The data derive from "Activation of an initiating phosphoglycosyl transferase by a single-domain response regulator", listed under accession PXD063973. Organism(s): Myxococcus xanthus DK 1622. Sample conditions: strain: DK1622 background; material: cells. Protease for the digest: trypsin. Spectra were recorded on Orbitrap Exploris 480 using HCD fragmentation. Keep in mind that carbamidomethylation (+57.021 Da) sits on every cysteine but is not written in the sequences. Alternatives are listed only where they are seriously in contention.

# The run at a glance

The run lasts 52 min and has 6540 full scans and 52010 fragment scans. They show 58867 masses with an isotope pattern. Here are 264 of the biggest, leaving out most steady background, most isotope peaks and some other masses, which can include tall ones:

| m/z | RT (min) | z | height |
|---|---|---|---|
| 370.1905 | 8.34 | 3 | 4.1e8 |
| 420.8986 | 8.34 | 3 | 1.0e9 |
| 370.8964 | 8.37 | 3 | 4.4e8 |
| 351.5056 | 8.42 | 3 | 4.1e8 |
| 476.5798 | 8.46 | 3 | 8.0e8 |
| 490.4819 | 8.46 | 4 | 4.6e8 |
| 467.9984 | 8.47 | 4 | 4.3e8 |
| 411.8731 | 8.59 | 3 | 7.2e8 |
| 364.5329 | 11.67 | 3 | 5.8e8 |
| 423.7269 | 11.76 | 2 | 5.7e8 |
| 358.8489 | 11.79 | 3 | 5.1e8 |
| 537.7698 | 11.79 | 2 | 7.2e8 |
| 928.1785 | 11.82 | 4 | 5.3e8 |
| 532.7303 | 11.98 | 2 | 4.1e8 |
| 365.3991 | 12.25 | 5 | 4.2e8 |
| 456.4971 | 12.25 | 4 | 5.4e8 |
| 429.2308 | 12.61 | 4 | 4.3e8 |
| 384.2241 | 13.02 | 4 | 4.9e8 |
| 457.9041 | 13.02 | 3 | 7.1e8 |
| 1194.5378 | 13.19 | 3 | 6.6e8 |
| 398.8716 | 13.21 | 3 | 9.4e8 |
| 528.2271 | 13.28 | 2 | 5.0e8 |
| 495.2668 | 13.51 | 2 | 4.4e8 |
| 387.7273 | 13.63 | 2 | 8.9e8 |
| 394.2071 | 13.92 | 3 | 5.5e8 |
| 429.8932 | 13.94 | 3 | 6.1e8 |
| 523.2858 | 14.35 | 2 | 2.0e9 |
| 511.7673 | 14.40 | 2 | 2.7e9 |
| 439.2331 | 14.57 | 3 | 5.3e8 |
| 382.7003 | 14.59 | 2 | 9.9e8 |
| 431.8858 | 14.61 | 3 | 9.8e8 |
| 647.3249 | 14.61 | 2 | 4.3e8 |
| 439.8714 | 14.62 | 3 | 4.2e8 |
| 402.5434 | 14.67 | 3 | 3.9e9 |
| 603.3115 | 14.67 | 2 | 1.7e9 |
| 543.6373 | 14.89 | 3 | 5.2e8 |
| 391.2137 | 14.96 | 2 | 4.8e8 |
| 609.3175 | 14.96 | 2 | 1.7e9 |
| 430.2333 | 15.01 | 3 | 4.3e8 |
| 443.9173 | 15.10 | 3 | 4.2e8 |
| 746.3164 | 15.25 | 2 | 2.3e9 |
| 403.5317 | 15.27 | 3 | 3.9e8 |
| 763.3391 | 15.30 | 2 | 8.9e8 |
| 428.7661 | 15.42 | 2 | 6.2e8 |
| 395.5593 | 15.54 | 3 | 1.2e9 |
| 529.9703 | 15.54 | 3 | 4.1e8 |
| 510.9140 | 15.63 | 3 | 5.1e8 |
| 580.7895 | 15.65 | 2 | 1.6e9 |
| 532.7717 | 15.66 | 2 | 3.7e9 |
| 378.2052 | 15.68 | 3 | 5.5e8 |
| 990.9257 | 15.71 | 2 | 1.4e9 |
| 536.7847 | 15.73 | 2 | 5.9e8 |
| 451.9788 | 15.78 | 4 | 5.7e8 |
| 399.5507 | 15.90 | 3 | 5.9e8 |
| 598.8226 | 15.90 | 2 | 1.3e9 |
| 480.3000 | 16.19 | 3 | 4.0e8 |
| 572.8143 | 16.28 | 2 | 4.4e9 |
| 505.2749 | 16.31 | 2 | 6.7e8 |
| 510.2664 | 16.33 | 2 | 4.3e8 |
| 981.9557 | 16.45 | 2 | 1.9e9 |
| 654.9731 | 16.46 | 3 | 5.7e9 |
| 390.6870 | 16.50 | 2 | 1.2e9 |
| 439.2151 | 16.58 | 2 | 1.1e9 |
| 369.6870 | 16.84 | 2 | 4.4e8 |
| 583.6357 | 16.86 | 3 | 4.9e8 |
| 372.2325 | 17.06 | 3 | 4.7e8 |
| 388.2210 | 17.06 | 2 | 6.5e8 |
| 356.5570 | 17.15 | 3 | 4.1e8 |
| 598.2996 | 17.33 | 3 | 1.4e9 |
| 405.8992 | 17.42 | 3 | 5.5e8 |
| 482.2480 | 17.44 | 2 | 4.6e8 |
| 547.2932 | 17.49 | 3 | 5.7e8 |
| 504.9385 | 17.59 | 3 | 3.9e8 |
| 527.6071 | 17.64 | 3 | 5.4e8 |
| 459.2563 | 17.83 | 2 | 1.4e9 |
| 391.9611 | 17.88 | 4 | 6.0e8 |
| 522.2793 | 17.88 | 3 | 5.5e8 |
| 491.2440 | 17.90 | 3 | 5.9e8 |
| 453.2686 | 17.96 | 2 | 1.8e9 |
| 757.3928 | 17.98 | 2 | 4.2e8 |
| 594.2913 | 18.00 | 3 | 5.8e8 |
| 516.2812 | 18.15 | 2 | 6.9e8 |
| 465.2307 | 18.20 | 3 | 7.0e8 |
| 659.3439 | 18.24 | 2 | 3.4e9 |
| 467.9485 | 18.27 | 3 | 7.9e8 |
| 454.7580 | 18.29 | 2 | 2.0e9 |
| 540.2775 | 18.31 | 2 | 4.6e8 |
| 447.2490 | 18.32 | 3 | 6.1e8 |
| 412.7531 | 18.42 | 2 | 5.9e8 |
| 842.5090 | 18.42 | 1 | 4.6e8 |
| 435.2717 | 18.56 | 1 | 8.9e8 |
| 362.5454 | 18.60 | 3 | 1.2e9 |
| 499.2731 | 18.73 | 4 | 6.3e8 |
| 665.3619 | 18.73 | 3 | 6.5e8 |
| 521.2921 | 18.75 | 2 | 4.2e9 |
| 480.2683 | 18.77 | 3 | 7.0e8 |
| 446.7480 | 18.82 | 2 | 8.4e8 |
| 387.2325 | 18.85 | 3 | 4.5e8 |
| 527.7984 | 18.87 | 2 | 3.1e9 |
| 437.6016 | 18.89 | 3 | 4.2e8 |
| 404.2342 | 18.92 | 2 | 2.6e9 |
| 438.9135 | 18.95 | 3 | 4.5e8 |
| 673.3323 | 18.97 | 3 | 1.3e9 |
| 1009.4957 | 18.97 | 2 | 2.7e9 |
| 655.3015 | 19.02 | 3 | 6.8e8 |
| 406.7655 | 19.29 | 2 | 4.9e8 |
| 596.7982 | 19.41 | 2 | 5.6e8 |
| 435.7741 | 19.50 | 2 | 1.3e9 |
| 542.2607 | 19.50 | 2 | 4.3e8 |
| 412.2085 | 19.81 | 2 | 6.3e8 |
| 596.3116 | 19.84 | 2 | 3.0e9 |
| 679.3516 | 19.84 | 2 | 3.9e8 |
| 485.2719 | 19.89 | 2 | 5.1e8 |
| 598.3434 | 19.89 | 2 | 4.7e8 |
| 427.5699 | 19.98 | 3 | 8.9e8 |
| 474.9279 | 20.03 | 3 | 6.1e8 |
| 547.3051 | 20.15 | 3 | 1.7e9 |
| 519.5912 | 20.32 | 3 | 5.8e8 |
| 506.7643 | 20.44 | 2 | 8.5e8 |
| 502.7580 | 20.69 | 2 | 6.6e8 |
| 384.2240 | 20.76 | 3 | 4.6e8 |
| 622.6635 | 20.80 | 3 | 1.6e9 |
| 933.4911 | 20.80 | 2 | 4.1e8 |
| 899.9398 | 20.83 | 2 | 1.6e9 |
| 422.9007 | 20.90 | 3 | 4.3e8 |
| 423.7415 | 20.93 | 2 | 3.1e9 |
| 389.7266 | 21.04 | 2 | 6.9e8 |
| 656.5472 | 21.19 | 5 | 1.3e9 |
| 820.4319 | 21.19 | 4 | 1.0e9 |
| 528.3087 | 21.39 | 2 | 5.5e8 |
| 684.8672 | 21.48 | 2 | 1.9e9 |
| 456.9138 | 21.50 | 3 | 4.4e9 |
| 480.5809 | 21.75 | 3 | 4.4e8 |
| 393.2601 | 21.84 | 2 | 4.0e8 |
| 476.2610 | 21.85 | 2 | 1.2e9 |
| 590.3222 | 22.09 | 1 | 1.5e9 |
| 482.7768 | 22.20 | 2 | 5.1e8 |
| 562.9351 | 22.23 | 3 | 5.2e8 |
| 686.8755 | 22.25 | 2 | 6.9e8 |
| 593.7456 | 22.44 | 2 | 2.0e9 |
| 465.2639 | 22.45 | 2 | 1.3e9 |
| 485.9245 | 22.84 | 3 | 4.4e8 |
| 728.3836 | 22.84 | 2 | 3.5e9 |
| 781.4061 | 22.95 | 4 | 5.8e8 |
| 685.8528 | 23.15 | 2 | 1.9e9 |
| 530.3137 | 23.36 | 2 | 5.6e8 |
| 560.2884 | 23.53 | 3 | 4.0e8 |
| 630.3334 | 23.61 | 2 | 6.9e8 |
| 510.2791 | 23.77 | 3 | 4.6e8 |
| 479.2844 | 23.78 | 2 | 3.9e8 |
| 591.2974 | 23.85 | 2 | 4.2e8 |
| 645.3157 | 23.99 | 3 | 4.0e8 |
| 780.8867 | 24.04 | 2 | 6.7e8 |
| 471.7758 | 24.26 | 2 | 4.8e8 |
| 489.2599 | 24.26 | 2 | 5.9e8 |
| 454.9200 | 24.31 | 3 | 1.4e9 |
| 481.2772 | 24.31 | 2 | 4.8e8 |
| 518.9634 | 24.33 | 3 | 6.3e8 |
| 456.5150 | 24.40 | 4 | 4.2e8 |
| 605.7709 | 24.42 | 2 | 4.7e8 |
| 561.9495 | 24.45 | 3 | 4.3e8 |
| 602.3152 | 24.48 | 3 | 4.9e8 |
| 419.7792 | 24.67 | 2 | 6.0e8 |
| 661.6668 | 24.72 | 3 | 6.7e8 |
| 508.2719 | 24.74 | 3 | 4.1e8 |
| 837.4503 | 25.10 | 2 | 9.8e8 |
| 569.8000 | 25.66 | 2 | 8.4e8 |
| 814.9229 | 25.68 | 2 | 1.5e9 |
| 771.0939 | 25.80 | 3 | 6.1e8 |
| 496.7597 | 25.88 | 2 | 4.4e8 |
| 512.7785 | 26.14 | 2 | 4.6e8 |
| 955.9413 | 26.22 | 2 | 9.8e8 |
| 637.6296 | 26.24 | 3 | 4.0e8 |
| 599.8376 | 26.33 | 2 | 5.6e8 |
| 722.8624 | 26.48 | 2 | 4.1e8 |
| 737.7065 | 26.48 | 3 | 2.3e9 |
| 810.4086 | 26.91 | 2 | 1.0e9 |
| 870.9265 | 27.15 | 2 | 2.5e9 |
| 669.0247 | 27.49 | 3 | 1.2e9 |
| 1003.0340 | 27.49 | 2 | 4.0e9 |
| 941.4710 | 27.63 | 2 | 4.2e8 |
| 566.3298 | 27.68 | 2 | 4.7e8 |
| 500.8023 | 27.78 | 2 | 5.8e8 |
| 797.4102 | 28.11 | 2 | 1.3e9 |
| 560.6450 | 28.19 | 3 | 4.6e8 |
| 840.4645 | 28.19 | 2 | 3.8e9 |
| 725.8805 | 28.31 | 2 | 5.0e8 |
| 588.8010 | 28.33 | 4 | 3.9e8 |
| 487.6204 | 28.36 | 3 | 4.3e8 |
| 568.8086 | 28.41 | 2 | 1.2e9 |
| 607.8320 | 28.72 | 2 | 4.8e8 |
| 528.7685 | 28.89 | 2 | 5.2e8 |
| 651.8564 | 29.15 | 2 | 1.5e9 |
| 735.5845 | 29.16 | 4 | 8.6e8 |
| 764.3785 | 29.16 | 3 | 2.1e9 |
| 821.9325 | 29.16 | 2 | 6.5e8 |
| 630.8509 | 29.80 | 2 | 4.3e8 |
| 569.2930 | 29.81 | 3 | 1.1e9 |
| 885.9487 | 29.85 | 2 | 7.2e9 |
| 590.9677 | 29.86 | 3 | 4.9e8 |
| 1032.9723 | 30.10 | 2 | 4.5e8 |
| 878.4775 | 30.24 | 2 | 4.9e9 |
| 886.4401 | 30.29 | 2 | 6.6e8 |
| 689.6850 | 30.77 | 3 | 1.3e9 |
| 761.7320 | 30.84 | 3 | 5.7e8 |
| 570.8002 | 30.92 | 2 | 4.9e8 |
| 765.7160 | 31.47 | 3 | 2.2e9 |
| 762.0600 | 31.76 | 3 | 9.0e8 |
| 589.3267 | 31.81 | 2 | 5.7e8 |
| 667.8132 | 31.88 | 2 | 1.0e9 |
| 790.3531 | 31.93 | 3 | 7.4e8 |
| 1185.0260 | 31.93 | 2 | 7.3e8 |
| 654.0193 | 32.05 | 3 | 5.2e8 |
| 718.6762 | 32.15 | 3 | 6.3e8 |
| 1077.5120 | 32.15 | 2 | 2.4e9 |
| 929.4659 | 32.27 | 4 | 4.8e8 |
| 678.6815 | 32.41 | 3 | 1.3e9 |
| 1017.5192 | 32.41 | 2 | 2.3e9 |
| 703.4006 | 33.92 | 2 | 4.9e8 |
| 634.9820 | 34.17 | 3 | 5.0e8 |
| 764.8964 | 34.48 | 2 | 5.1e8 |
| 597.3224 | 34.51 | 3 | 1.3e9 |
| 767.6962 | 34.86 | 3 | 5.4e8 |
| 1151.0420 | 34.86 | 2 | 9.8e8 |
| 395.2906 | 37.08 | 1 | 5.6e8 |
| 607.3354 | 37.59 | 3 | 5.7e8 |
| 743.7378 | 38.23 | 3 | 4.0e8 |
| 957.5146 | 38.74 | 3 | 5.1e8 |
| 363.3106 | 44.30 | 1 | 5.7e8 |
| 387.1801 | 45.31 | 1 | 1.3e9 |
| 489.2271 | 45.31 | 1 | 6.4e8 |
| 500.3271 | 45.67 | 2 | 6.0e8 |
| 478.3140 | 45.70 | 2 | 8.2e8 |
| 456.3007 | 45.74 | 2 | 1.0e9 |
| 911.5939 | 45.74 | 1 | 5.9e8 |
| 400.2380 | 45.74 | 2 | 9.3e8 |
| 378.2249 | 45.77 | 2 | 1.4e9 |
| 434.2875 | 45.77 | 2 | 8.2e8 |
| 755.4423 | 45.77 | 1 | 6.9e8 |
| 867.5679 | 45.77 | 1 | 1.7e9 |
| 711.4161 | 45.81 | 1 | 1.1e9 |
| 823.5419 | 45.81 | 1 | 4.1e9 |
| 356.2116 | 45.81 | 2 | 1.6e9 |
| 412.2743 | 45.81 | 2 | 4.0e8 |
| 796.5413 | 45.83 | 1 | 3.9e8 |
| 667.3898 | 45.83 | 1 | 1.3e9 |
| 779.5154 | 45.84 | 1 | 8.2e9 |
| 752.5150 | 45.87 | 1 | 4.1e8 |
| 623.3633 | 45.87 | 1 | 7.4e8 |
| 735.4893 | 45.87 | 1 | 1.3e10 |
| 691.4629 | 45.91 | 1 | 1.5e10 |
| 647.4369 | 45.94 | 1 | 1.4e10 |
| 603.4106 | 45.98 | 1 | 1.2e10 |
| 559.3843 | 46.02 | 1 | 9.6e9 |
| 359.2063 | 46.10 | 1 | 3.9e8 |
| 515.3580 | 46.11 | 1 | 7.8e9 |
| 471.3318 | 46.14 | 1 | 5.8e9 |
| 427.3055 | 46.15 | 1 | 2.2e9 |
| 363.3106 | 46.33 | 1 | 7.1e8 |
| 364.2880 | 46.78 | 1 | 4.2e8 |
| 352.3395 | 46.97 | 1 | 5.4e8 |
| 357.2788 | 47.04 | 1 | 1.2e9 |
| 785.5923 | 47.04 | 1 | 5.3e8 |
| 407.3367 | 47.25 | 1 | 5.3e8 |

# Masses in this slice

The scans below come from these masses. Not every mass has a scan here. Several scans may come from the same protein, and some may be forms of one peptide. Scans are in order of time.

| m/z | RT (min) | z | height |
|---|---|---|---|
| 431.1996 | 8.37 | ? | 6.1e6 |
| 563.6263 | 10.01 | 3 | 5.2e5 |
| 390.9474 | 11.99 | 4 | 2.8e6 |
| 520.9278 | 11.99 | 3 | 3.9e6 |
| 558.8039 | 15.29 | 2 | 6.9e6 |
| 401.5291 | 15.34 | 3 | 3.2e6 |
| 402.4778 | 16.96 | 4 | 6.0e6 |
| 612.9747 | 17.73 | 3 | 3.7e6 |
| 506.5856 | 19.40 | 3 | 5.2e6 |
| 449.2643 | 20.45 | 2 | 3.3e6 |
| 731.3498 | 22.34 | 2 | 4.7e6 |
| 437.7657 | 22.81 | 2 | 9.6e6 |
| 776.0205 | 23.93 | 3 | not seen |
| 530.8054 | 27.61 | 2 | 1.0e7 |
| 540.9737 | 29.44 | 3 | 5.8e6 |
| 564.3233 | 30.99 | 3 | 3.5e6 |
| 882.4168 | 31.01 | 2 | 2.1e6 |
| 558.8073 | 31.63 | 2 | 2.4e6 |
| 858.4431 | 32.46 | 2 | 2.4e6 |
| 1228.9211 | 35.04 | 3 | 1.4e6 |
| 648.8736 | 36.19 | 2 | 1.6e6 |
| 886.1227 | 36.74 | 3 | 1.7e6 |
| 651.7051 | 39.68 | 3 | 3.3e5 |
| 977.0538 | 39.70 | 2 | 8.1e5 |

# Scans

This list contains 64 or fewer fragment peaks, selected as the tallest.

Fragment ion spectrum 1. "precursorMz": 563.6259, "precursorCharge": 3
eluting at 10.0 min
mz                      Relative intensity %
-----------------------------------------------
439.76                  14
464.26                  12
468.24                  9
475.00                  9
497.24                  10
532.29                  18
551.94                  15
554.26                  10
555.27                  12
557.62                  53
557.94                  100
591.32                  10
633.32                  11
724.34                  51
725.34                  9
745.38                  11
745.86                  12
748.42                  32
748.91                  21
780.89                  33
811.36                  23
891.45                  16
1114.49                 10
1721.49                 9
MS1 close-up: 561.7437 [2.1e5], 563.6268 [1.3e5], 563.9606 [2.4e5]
What each peak is:
811.36	y7
724.34	y12++
780.89	y13++
439.76	b7++
591.32	b10++
557.62	p-H2O+++
Best hit: KLKLEHESSEMTTR, 0.90
Protein: Transcription termination factor Rho (rho, Q1D0P8)

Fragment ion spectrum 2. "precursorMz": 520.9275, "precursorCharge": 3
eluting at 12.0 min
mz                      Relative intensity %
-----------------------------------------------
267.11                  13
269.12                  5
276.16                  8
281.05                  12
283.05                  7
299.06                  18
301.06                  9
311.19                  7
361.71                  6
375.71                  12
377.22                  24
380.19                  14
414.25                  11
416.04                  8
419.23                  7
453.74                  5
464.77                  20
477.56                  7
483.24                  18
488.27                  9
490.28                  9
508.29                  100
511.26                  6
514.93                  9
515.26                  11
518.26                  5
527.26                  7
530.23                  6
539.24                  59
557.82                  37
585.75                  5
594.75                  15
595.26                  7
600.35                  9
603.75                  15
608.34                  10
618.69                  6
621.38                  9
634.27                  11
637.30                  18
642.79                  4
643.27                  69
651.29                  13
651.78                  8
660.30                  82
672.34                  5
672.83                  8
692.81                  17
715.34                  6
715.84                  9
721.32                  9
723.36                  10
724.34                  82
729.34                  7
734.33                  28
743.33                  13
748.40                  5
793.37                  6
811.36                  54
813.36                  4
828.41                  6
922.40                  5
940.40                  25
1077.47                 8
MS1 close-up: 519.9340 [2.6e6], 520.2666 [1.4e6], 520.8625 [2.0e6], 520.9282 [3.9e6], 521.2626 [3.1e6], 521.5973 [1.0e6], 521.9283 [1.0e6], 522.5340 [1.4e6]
Against scan 1, this peptide measures about 128.10 Da lighter. Shared peaks include scan 1's y7. Moved by the same mass, divided by the ion's charge: that scan's b7++ to 375.71 (b6++ here), b10++ to 527.26 (b9++ here), y12++ to 660.30 (y11++ here).
What each peak is:
276.16	y2
377.22	y3
637.30	y5
811.36	y7
940.40	y8
1077.47	y9
539.24	y9++
603.75	y10++
660.30	y11++
621.38	b5
311.19	b5++
375.71	b6++
419.23	b7++
527.26	b9++
922.40	y8-H2O
530.23	y9-H2O++
594.75	y10-H2O++
651.29	y11-H2O++
651.78	y11-NH3++
715.34	y12-H2O++
453.74	b8-H2O++
518.26	b9-H2O++
514.93	p-H2O+++
267.11	internal-EH
380.19	internal-LEH
508.29	internal-KLEH
515.26	p-H2O+++ M+1
715.84	y12-H2O++ M+1
Best hit: LKLEHESSEMTTR, 0.99
Protein: Transcription termination factor Rho (rho, Q1D0P8)

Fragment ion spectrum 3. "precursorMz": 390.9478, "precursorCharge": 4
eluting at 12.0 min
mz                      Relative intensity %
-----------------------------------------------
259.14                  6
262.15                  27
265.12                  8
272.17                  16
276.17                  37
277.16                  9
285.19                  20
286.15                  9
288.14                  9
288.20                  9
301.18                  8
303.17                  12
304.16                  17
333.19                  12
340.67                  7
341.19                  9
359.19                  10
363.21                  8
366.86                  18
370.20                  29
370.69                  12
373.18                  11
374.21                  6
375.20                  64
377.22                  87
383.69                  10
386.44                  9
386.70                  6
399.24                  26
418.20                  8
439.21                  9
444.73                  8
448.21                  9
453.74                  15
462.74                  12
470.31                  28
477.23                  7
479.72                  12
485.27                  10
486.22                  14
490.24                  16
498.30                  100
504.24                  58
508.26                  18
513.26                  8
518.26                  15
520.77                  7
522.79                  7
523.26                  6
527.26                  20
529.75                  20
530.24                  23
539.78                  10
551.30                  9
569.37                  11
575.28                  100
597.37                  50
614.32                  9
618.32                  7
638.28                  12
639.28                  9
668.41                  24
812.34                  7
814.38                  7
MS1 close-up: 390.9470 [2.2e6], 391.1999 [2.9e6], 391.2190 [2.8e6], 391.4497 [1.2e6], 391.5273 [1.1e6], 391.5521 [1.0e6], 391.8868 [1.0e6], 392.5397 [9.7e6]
The same neutral mass as scan 2, in a different charge state and at about the same time. Recurring here: scan 2's b9++, y2 and y3.
What each peak is:
276.17	y2
377.22	y3
508.26	y4
462.74	b8++
527.26	b9++
259.14	y2-NH3
490.24	y4-H2O
453.74	b8-H2O++
518.26	b9-H2O++
386.44	p-H2O++++
386.70	p-NH3++++
Best hit: LKLEHESSEMTTR, 0.90
Protein: Transcription termination factor Rho (rho, Q1D0P8)
Looks chimeric with: IREVVAEAER/3 at m/z 391.22, with y2 304.16, y3 375.20, b3 399.24, b4 498.30, y4 504.24, y5 575.28, b5 597.37, b6 668.41

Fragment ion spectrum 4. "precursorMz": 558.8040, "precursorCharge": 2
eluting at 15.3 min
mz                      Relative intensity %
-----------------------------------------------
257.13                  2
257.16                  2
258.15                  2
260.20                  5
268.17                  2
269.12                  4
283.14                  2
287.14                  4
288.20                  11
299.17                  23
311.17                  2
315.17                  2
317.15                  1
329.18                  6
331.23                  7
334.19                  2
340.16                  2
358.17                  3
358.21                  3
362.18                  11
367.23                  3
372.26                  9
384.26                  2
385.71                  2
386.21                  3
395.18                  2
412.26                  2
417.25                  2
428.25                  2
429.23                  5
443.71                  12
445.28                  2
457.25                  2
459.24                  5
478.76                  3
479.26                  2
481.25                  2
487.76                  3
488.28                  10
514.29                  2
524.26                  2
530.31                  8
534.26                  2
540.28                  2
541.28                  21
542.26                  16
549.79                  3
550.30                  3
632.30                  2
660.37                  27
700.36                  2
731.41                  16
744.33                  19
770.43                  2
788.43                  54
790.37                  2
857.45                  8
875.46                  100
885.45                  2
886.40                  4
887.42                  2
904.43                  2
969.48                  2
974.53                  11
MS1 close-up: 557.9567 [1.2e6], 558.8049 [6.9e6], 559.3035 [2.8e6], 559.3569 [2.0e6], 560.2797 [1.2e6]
What each peak is:
288.20	y2
417.25	y3
488.28	y4
660.37	y6
731.41	y7
788.43	y8
875.46	y9
974.53	y10
487.76	y10++
329.18	b4
386.21	b5
457.25	b6
385.71	y8-H2O++
857.45	y9-H2O
478.76	y10-H2O++
479.26	y10-NH3++
311.17	b4-H2O
550.30	p-NH3++
258.15	internal-AVS
315.17	internal-AVSG
317.15	internal-SGAT
Best hit: AAVSGATAAELR, 0.99
Protein: Polyketide synthase (MXAN_4297, Q1D4F1)

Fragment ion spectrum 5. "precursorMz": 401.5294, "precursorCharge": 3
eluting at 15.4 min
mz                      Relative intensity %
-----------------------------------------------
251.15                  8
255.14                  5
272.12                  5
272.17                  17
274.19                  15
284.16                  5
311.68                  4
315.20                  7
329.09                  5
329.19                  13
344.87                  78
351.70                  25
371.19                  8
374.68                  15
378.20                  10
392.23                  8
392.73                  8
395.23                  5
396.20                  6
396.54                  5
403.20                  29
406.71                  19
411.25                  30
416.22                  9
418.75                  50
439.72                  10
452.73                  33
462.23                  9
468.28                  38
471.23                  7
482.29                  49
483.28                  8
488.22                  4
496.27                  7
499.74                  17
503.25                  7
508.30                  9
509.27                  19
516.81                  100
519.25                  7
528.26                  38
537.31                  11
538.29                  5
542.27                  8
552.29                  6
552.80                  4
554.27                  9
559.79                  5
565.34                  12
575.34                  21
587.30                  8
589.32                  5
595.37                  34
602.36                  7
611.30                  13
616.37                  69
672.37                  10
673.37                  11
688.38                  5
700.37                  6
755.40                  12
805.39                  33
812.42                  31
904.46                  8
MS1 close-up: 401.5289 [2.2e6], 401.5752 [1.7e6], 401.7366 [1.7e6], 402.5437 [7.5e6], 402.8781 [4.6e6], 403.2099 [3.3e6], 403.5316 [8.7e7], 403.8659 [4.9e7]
What each peak is:
274.19	y2
411.25	y3
482.29	y4
595.37	y5
755.40	y6
378.20	y6++
812.42	y7
406.71	y7++
471.23	y8++
499.74	y9++
528.26	y10++
462.23	y8-H2O++
519.25	y10-H2O++
Best hit: FGGEGCLAHVR, 0.99
Protein: Polyketide synthase (MXAN_4297, Q1D4F1)

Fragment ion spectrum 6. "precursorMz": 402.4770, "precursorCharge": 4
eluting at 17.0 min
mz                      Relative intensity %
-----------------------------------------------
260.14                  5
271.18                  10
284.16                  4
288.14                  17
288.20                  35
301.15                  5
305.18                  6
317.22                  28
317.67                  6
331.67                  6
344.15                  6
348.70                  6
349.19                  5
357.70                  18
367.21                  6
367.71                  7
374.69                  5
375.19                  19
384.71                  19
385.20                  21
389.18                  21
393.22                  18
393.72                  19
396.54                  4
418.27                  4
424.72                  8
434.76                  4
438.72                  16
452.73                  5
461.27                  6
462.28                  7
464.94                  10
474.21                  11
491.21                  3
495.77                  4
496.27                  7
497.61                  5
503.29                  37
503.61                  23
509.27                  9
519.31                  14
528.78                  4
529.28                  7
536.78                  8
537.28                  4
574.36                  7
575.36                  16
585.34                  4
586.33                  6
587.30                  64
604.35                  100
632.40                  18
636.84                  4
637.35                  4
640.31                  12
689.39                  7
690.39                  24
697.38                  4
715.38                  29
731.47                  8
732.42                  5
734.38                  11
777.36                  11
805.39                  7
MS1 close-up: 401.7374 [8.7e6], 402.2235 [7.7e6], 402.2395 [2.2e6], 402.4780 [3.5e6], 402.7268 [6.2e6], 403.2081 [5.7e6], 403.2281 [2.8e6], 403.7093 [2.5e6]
What each peak is:
305.18	y3
418.27	y4
519.31	y5
632.40	y6
731.47	y7
434.76	y8++
464.94	y13+++
503.29	y14+++
438.72	b8++
461.27	y9-H2O++
Best hit: VDAERPAHVLTLSAK, 0.90
Protein: Polyketide synthase (MXAN_4297, Q1D4F1)

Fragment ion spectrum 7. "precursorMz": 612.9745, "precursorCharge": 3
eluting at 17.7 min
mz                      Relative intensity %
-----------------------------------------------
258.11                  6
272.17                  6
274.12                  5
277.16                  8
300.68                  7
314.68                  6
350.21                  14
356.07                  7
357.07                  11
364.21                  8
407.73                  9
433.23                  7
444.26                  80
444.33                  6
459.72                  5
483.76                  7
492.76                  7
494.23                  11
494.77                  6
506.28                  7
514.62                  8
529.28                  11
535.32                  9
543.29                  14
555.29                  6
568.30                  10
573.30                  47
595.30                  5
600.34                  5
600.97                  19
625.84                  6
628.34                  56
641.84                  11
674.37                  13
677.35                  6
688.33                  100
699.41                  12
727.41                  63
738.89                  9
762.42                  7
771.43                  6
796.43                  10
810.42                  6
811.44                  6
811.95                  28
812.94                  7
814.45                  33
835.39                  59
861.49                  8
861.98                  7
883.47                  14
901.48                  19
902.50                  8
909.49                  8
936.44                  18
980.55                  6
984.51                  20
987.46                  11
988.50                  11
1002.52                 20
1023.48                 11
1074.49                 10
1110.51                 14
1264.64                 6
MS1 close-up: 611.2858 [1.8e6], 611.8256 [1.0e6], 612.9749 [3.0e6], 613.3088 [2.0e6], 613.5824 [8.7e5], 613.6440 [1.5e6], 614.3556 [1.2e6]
What each peak is:
444.26	y4
573.30	y5
688.33	y6
835.39	y7
936.44	y8
1023.48	y9
1110.51	y10
529.28	b5
628.34	b6
314.68	b6++
727.41	b7
364.21	b7++
814.45	b8
407.73	b8++
901.48	b9
1002.52	b10
555.29	y5-H2O
459.72	y8-H2O++
796.43	b8-H2O
883.47	b9-H2O
984.51	b10-H2O
492.76	b10-H2O++
699.41	a7
Best hit: SVRGEVVSSTFDEPATR, 0.99
Protein: Transcription termination factor Rho (rho, Q1D0P8)

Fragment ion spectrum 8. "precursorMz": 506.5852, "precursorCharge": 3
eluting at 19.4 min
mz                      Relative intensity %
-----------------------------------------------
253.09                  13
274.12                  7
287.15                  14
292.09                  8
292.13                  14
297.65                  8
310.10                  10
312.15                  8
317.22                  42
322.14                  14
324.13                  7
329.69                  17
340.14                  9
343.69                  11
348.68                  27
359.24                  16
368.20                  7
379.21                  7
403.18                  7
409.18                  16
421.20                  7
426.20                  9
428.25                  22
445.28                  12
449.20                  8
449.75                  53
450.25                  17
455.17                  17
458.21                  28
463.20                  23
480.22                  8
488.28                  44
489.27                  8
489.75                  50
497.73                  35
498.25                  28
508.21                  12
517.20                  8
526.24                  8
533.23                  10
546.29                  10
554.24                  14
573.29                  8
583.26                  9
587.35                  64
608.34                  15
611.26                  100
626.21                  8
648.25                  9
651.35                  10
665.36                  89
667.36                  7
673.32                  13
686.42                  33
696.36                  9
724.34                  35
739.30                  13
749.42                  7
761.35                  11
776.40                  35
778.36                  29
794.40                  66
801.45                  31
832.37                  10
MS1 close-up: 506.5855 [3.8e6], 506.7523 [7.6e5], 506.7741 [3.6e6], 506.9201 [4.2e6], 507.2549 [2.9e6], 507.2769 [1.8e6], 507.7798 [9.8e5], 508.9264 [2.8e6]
What each peak is:
317.22	y3
445.28	y4
608.34	y5
665.36	y6
794.40	y7
340.14	b3
455.17	b4
554.24	b5
611.26	b6
724.34	b7
428.25	y4-NH3
776.40	y7-H2O
312.15	a3
526.24	a5
583.26	a6
Best hit: MAHDVGIEGYQGLK, 0.99
Protein: Transcription termination factor Rho (rho, Q1D0P8)
Looks chimeric with: NPDVVELAR/2 at m/z 506.77, with y3 359.24, b4 426.20, y4 488.28, y5 587.35, y6 686.42, y7 801.45

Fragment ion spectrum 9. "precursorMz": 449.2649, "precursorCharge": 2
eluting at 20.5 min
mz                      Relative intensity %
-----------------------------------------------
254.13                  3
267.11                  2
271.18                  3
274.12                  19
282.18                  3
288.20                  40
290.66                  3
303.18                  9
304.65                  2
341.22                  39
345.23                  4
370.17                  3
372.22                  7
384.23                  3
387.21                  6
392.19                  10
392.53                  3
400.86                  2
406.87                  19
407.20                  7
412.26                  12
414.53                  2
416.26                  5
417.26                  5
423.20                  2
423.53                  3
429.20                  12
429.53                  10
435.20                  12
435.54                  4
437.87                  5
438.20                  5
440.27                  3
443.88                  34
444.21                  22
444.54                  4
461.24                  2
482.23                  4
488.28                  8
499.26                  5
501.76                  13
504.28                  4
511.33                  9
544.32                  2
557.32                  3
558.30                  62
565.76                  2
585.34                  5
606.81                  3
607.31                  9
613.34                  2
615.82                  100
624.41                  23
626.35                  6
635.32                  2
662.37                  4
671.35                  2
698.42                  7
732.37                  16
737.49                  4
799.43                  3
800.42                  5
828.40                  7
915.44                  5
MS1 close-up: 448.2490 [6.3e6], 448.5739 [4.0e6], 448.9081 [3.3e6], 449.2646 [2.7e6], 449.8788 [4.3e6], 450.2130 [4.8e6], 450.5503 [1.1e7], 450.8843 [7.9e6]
What each peak is:
341.22	y3
412.26	y4
511.33	y5
624.41	y6
737.49	y7
274.12	b2
387.21	b3
Best hit: CLIVAPPK, 0.99
Protein: Transcription termination factor Rho (rho, Q1D0P8)

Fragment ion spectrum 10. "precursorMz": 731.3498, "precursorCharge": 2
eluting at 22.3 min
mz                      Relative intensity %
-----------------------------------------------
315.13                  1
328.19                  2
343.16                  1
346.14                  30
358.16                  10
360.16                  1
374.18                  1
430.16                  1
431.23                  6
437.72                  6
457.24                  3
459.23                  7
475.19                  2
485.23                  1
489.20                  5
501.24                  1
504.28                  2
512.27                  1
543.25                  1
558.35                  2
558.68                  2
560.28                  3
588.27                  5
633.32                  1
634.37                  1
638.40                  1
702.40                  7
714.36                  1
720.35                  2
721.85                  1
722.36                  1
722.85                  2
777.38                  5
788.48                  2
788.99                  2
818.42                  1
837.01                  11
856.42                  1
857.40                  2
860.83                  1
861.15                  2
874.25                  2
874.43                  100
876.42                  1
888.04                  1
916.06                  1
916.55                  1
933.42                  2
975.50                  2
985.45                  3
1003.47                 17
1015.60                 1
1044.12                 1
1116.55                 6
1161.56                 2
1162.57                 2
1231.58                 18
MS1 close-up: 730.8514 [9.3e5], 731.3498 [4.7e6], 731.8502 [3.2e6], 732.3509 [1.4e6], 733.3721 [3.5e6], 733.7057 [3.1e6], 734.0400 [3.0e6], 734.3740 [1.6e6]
What each peak is:
504.28	y4
633.32	y5
720.35	y6
777.38	y7
874.43	y8
437.72	y8++
1003.47	y9
1116.55	y10
1231.58	y11
346.14	b3
459.23	b4
588.27	b5
857.40	y8-NH3
985.45	y9-H2O
431.23	a4
560.28	a5
328.19	internal-VDL
358.16	internal-DLE
Best hit: MVDLEPGSESLER, 0.99
Protein: Polyketide synthase (MXAN_4297, Q1D4F1)

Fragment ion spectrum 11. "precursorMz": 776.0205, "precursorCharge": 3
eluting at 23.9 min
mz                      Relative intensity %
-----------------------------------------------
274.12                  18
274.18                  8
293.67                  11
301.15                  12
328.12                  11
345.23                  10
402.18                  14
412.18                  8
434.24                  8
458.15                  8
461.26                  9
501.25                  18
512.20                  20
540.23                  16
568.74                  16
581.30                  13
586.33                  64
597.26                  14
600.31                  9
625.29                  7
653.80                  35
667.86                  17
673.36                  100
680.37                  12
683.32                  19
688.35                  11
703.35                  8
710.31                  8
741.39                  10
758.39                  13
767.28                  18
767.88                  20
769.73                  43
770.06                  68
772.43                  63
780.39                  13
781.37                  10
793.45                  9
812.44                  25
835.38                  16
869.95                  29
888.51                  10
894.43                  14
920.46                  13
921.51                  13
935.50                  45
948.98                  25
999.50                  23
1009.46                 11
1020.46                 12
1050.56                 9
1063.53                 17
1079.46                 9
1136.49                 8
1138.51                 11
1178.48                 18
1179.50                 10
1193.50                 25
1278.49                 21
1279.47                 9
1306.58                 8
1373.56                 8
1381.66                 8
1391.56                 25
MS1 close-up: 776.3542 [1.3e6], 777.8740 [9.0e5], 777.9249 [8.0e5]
What each peak is:
274.18	y2
586.33	y5
293.67	y5++
673.36	y6
772.43	y7
935.50	y8
688.35	y12++
780.39	y14++
767.28	b7
1278.49	b12
1391.56	b13
458.15	b5-H2O
1373.56	b13-H2O
328.12	internal-PDD
512.20	internal-PSPDD
625.29	internal-PSPDDI
Best hit: SADSDYQPSPDDIYVSPSQVR, 0.90
Protein: Transcription termination factor Rho (rho, Q1D0P8)
Looks chimeric with: VADSEEQLVFSTAR/2 at m/z 776.39, with y4 434.24, y5 581.30, y6 680.37, y7 793.45, y9 1050.56, y12 1381.66

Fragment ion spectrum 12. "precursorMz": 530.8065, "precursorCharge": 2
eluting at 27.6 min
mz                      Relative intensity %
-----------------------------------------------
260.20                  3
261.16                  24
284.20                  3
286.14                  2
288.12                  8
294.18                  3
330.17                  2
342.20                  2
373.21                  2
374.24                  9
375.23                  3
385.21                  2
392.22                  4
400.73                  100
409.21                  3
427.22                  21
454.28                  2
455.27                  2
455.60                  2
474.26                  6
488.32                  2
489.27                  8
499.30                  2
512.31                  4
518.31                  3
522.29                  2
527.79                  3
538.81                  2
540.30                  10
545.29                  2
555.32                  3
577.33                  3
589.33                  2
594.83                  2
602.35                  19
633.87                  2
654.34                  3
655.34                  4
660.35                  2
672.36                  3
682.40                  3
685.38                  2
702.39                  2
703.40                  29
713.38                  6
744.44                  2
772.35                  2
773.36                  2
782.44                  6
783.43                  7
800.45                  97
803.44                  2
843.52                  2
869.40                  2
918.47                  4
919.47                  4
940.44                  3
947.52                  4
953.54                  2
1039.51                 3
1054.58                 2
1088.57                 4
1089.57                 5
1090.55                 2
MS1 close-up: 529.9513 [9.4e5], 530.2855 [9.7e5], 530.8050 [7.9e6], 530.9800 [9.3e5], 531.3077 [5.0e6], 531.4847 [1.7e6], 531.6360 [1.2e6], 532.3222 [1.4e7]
What each peak is:
374.24	y3
489.27	y4
602.35	y5
703.40	y6
400.73	y7++
947.52	y8
474.26	y8++
261.16	b2
800.45	b7
685.38	y6-H2O
783.43	y7-NH3
392.22	y7-NH3++
782.44	b7-H2O
522.29	p-NH3++
330.17	internal-TLD
342.20	internal-LDI
427.22	internal-PTLD
540.30	internal-PTLDI
654.34	internal-PTLDIN
Best hit: IFPTLDINK, 0.99
Protein: Transcription termination factor Rho (rho, Q1D0P8)
Looks chimeric with: TADIVGLDTFTHVAK/3 at m/z 529.95, with b3 288.12, y4 454.28, y6 702.39, y7 803.44, y8 918.47, y10 1088.57

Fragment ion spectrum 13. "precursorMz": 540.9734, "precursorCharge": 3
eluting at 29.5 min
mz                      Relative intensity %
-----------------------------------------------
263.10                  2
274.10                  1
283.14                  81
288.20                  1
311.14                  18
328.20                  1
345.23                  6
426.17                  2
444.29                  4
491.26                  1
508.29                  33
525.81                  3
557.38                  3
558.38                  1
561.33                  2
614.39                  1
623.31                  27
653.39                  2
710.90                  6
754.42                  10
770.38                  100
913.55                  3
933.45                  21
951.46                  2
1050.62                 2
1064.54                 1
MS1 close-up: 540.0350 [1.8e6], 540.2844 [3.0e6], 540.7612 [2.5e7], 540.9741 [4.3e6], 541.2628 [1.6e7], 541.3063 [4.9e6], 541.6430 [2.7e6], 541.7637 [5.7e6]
What each peak is:
288.20	y2
444.29	y4
557.38	y5
913.55	y9
1050.62	y10
525.81	y10++
561.33	y11++
653.39	y13++
710.90	y14++
754.42	y15++
951.46	b10
1064.54	b11
933.45	b10-H2O
Best hit: LSDALAHGDAILGVIR, 0.95
Protein: Polyketide synthase (MXAN_4297, Q1D4F1)
Looks chimeric with: FYFDYGLR/2 at m/z 540.76, with b2 311.14, y3 345.23, y4 508.29, y5 623.31, y6 770.38

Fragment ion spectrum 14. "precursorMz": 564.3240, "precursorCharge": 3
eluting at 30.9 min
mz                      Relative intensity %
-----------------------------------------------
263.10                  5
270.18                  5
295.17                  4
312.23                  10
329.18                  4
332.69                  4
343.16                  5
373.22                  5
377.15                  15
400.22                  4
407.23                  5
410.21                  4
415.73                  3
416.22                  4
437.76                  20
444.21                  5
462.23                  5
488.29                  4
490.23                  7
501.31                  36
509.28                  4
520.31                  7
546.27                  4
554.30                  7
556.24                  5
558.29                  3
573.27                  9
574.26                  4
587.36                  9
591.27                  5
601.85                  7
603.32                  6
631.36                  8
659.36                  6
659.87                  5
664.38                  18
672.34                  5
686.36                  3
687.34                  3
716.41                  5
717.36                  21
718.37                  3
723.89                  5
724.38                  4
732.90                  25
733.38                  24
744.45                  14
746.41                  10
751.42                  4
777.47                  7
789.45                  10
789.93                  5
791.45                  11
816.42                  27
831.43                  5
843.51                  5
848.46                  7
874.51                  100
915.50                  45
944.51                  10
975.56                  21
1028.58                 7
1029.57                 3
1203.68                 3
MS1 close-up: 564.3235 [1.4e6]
What each peak is:
501.31	y4
664.38	y5
332.69	y5++
777.47	y6
874.51	y7
437.76	y7++
975.56	y8
488.29	y8++
601.85	y10++
659.36	y11++
732.90	y12++
789.45	y13++
603.32	b5
716.41	b6
723.89	y12-H2O++
724.38	y12-NH3++
263.10	internal-FD
329.18	internal-NLT
343.16	internal-DNL
377.15	internal-FDN
444.21	internal-DNLT
490.23	internal-LFDN
Best hit: ILFDNLTPLYPTRK, 0.99
Protein: Transcription termination factor Rho (rho, Q1D0P8)

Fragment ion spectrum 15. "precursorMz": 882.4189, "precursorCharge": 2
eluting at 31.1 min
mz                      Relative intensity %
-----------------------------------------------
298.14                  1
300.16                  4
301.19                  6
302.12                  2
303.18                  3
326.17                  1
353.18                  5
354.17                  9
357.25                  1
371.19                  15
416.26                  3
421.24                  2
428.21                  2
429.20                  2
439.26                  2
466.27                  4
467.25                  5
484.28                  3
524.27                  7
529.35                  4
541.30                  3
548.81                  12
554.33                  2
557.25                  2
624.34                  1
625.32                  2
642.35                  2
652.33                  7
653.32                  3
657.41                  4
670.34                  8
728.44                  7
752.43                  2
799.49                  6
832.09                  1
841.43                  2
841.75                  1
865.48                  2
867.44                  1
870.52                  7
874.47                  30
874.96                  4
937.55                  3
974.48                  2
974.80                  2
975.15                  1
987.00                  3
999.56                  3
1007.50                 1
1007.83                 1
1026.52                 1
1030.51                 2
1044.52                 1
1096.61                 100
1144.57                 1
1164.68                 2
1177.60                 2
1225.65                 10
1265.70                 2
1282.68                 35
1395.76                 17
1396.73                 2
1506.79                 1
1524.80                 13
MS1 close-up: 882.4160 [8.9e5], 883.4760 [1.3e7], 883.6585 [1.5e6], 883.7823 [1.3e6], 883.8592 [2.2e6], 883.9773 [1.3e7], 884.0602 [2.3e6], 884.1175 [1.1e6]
What each peak is:
301.19	y3
554.33	y6
752.43	y8
867.44	y9
1030.51	y10
1177.60	y11
302.12	b2
Best hit: WDVDAFYDPTPGVPGK, 0.90
Protein: Polyketide synthase (MXAN_4297, Q1D4F1)

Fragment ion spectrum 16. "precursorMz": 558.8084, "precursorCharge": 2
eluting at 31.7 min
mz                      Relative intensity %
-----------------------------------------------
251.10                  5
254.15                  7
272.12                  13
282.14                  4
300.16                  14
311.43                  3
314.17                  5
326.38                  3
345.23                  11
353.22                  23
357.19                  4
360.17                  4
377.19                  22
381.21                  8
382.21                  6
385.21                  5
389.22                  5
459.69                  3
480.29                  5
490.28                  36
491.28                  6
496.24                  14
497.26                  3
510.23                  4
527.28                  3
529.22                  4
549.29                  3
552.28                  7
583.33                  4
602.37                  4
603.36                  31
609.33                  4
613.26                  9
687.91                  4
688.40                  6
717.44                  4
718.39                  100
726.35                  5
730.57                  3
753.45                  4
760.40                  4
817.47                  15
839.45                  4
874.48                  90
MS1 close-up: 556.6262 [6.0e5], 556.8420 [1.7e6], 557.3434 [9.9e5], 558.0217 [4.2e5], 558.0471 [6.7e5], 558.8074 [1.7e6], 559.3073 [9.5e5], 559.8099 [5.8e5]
What each peak is:
377.19	y3
490.28	y4
603.36	y5
718.39	y6
817.47	y7
874.48	y8
300.16	b3
360.17	y3-NH3
282.14	b3-H2O
381.21	b4-H2O
496.24	b5-H2O
609.33	b6-H2O
272.12	internal-GVD
385.21	internal-LGVD
Best hit: ELGVDLLMAR, 0.99
Protein: Polyketide synthase (MXAN_4297, Q1D4F1)

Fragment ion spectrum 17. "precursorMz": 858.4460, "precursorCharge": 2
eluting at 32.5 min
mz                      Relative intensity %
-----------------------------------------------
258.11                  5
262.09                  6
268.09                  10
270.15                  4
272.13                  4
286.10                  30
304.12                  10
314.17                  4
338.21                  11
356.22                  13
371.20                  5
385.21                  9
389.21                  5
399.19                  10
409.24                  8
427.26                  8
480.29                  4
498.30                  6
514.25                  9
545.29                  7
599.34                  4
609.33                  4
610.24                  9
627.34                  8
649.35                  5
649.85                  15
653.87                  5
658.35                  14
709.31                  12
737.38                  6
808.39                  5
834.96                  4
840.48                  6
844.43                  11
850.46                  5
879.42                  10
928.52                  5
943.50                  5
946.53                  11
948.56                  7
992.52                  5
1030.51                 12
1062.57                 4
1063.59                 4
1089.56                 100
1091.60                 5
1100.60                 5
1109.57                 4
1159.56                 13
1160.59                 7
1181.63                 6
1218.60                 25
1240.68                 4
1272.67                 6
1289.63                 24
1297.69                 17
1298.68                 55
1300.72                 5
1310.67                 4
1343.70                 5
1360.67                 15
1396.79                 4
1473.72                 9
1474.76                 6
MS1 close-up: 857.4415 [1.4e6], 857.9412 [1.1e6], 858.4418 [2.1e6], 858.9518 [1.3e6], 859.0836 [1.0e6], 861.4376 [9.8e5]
What each peak is:
610.24	y5
709.31	y6
808.39	y7
879.42	y8
992.52	y9
1089.56	y10
545.29	y10++
1218.60	y11
1289.63	y12
1360.67	y13
737.38	y14++
356.22	b3
427.26	b4
498.30	b5
627.34	b6
338.21	b3-H2O
409.24	b4-H2O
480.29	b5-H2O
609.33	b6-H2O
599.34	a6
272.13	internal-AAE
385.21	internal-LAAE
Best hit: ELLAAEPIAVVGMSCR, 0.99
Protein: Polyketide synthase (MXAN_4297, Q1D4F1)

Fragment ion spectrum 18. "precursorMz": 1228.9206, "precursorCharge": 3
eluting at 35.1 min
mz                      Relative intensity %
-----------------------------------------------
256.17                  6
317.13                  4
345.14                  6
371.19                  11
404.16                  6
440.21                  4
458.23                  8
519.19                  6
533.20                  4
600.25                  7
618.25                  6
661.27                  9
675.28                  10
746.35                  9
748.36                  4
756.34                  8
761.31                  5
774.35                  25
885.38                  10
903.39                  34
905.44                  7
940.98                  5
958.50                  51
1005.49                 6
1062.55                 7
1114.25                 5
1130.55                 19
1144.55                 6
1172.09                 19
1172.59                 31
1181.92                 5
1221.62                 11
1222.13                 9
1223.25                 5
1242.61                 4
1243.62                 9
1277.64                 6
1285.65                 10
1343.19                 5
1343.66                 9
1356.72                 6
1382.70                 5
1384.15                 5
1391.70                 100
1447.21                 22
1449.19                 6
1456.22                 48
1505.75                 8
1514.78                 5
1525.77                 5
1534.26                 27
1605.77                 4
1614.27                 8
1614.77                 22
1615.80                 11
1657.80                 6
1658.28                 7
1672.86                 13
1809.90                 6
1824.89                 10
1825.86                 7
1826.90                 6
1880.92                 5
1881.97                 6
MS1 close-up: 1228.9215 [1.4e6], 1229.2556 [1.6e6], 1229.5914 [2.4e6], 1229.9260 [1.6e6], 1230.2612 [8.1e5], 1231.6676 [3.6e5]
What each peak is:
748.36	y6
958.50	y8
1130.55	y10
1243.62	y11
1356.72	y12
1514.78	y14
1672.86	y16
1809.90	y17
940.98	y18++
1005.49	y19++
1172.09	y22++
1221.62	y23++
1285.65	y24++
1343.19	y25++
1391.70	y26++
1456.22	y27++
1505.75	y28++
1534.26	y29++
1614.27	y30++
1657.80	y31++
256.17	b3
371.19	b4
458.23	b5
618.25	b6
675.28	b7
774.35	b8
903.39	b9
1382.70	y26-H2O++
1447.21	y27-H2O++
1525.77	y29-NH3++
1605.77	y30-NH3++
440.21	b5-H2O
600.25	b6-H2O
756.34	b8-H2O
885.38	b9-H2O
746.35	a8
1223.25	p-NH3+++
317.13	internal-CGV
404.16	internal-SCGV
1172.59	y22++ M+1
1614.77	y30++ M+1
Best hit: AALDSCGVEPDQVGYIEAHGTGTLLGDPIEMEALR, 0.99
Protein: Polyketide synthase (MXAN_4297, Q1D4F1)

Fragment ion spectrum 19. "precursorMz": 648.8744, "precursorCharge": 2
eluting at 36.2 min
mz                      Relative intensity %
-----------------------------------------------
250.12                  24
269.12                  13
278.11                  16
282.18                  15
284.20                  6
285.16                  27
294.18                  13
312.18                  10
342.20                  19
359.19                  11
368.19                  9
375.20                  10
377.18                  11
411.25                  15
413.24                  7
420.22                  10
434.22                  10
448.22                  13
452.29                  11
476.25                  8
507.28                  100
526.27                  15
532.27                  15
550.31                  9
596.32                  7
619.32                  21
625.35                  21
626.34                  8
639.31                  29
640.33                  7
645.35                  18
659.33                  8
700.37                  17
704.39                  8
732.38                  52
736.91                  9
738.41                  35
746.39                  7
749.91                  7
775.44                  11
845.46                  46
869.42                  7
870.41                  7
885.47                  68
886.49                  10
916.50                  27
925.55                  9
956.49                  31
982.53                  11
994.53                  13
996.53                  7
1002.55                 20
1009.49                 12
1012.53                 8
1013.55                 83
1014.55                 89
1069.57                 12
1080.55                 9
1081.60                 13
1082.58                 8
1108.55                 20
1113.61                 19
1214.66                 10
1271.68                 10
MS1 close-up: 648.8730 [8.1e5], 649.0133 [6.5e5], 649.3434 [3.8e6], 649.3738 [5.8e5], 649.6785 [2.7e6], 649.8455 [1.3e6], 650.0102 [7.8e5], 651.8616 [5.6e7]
What each peak is:
532.27	y4
645.35	y5
732.38	y6
845.46	y7
916.50	y8
1013.55	y9
507.28	y9++
284.20	b3
452.29	b5
996.53	y9-NH3
282.18	internal-LPA
Best hit: LGLPALSINWGR, 0.99
Protein: Polyketide synthase (MXAN_4297, Q1D4F1)

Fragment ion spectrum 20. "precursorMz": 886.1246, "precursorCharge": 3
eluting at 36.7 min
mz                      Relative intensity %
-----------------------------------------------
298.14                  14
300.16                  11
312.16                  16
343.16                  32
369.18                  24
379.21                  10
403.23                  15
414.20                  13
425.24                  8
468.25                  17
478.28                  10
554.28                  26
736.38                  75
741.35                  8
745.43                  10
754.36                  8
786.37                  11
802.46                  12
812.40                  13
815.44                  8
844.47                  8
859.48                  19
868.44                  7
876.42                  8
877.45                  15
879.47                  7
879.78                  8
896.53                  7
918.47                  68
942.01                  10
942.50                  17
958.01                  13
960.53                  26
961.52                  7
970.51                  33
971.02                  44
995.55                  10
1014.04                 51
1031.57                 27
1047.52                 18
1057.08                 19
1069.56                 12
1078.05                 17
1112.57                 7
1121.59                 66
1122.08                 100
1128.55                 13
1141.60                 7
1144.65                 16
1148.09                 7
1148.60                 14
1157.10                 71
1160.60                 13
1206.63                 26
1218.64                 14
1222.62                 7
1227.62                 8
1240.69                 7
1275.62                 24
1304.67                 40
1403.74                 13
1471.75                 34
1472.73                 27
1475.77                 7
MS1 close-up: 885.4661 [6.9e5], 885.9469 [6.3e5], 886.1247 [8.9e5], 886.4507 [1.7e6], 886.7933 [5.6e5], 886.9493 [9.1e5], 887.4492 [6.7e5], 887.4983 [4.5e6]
What each peak is:
403.23	y3
844.47	y7
942.01	y16++
970.51	y17++
1014.04	y18++
1078.05	y19++
1121.59	y20++
1157.10	y21++
1206.63	y22++
343.16	b3
414.20	b4
1069.56	b20++
961.52	y17-H2O++
1112.57	y20-H2O++
1148.09	y21-H2O++
1148.60	y21-NH3++
879.78	p-H2O+++
Best hit: DQVASQSGPWLLLVDSDRVADEVR selected as M+1, 0.90
Protein: Polyketide synthase (MXAN_4297, Q1D4F1)

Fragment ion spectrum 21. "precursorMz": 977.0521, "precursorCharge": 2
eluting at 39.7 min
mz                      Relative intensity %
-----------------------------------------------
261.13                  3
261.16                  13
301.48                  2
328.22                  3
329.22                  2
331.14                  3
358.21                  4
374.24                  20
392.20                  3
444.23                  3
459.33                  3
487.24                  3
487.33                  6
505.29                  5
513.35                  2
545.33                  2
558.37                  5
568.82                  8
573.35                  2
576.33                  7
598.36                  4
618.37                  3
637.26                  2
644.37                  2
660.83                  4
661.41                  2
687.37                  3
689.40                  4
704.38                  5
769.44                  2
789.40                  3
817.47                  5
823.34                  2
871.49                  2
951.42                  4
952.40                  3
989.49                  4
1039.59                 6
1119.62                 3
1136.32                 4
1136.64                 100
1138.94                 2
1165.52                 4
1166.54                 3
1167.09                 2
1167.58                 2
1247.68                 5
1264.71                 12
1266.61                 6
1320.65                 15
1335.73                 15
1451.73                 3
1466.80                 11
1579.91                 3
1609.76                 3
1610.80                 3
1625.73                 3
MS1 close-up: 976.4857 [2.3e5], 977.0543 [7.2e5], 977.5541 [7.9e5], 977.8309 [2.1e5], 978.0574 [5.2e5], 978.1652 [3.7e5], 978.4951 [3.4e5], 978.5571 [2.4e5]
What each peak is:
1039.59	y9
1136.64	y10
568.82	y10++
1264.71	y11
1335.73	y12
1466.80	y13
261.16	b2
374.24	b3
487.33	b4
618.37	b5
689.40	b6
817.47	b7
1119.62	y10-NH3
1247.68	y11-NH3
459.33	a4
661.41	a6
358.21	internal-LLM
444.23	internal-LMAQ
505.29	internal-FLLM
Best hit: LFLLMAQPPQENVLALR, 0.90
Protein: Polyketide synthase (MXAN_4297, Q1D4F1)

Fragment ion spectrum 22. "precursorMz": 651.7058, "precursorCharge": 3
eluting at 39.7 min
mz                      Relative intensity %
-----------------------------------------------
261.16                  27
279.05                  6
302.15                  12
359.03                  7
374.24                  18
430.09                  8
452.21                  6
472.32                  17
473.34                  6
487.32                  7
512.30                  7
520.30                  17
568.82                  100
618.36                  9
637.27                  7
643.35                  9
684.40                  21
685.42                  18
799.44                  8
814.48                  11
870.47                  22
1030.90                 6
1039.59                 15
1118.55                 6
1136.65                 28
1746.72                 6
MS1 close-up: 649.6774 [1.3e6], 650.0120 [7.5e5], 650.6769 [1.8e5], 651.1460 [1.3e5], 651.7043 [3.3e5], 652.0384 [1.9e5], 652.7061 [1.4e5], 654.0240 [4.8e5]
The same neutral mass as scan 21, in a different charge state and at about the same time. The peaks in common include scan 21's b2, b3, b4, b5, y9, y10 and y10++.
What each peak is:
472.32	y4
814.48	y7
1039.59	y9
520.30	y9++
1136.65	y10
568.82	y10++
261.16	b2
374.24	b3
487.32	b4
618.36	b5
452.21	internal-PPQE
Best hit: LFLLMAQPPQENVLALR, 0.99
Protein: Polyketide synthase (MXAN_4297, Q1D4F1)

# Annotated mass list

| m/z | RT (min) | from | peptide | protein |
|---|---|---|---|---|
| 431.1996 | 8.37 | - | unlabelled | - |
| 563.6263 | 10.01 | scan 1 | KLKLEHESSEMTTR | rho |
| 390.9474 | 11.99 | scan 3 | LKLEHESSEMTTR | rho |
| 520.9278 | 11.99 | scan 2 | LKLEHESSEMTTR | rho |
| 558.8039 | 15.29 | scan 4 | AAVSGATAAELR | Polyketide synthase (Q1D4F1) |
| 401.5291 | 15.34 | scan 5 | FGGEGCLAHVR | Polyketide synthase (Q1D4F1) |
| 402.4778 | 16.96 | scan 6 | VDAERPAHVLTLSAK | Polyketide synthase (Q1D4F1) |
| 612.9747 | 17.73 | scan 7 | SVRGEVVSSTFDEPATR | rho |
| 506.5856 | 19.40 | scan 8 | MAHDVGIEGYQGLK | rho |
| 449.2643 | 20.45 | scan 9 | CLIVAPPK | rho |
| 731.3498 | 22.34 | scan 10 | MVDLEPGSESLER | Polyketide synthase (Q1D4F1) |
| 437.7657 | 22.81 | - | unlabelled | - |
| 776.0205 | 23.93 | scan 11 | SADSDYQPSPDDIYVSPSQVR | rho |
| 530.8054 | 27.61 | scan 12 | IFPTLDINK | rho |
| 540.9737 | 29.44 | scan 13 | LSDALAHGDAILGVIR | Polyketide synthase (Q1D4F1) |
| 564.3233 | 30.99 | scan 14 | ILFDNLTPLYPTRK | rho |
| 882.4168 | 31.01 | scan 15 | WDVDAFYDPTPGVPGK | Polyketide synthase (Q1D4F1) |
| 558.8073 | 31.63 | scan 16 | ELGVDLLMAR | Polyketide synthase (Q1D4F1) |
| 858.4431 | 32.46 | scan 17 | ELLAAEPIAVVGMSCR | Polyketide synthase (Q1D4F1) |
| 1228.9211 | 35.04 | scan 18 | AALDSCGVEPDQVGYIEAHGTGTLLGDPIEMEALR | Polyketide synthase (Q1D4F1) |
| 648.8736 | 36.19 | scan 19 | LGLPALSINWGR | Polyketide synthase (Q1D4F1) |
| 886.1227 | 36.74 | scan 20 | DQVASQSGPWLLLVDSDRVADEVR selected as M+1 | Polyketide synthase (Q1D4F1) |
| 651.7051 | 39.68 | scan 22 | LFLLMAQPPQENVLALR | Polyketide synthase (Q1D4F1) |
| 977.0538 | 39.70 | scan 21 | LFLLMAQPPQENVLALR | Polyketide synthase (Q1D4F1) |

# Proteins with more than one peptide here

- Scans 1, 2, 3, 7, 8, 9, 11, 12 and 14: 8 peptides of Transcription termination factor Rho (rho, Q1D0P8). These scans cover residues 20-33, 70-90, 136-162, 176-183, 224-240 and 356-364 of its 420 residues.
- Scans 4, 5, 6, 10, 13, 15, 16, 17, 18, 19, 20, 21 and 22: 12 peptides of Polyketide synthase (MXAN_4297, Q1D4F1). These scans cover residues 28-43, 73-88, 277-292, 319-353, 464-478, 519-530, 1096-1106, 1242-1265, 1400-1429, 1621-1632 and 1779-1788 of its 1829 residues.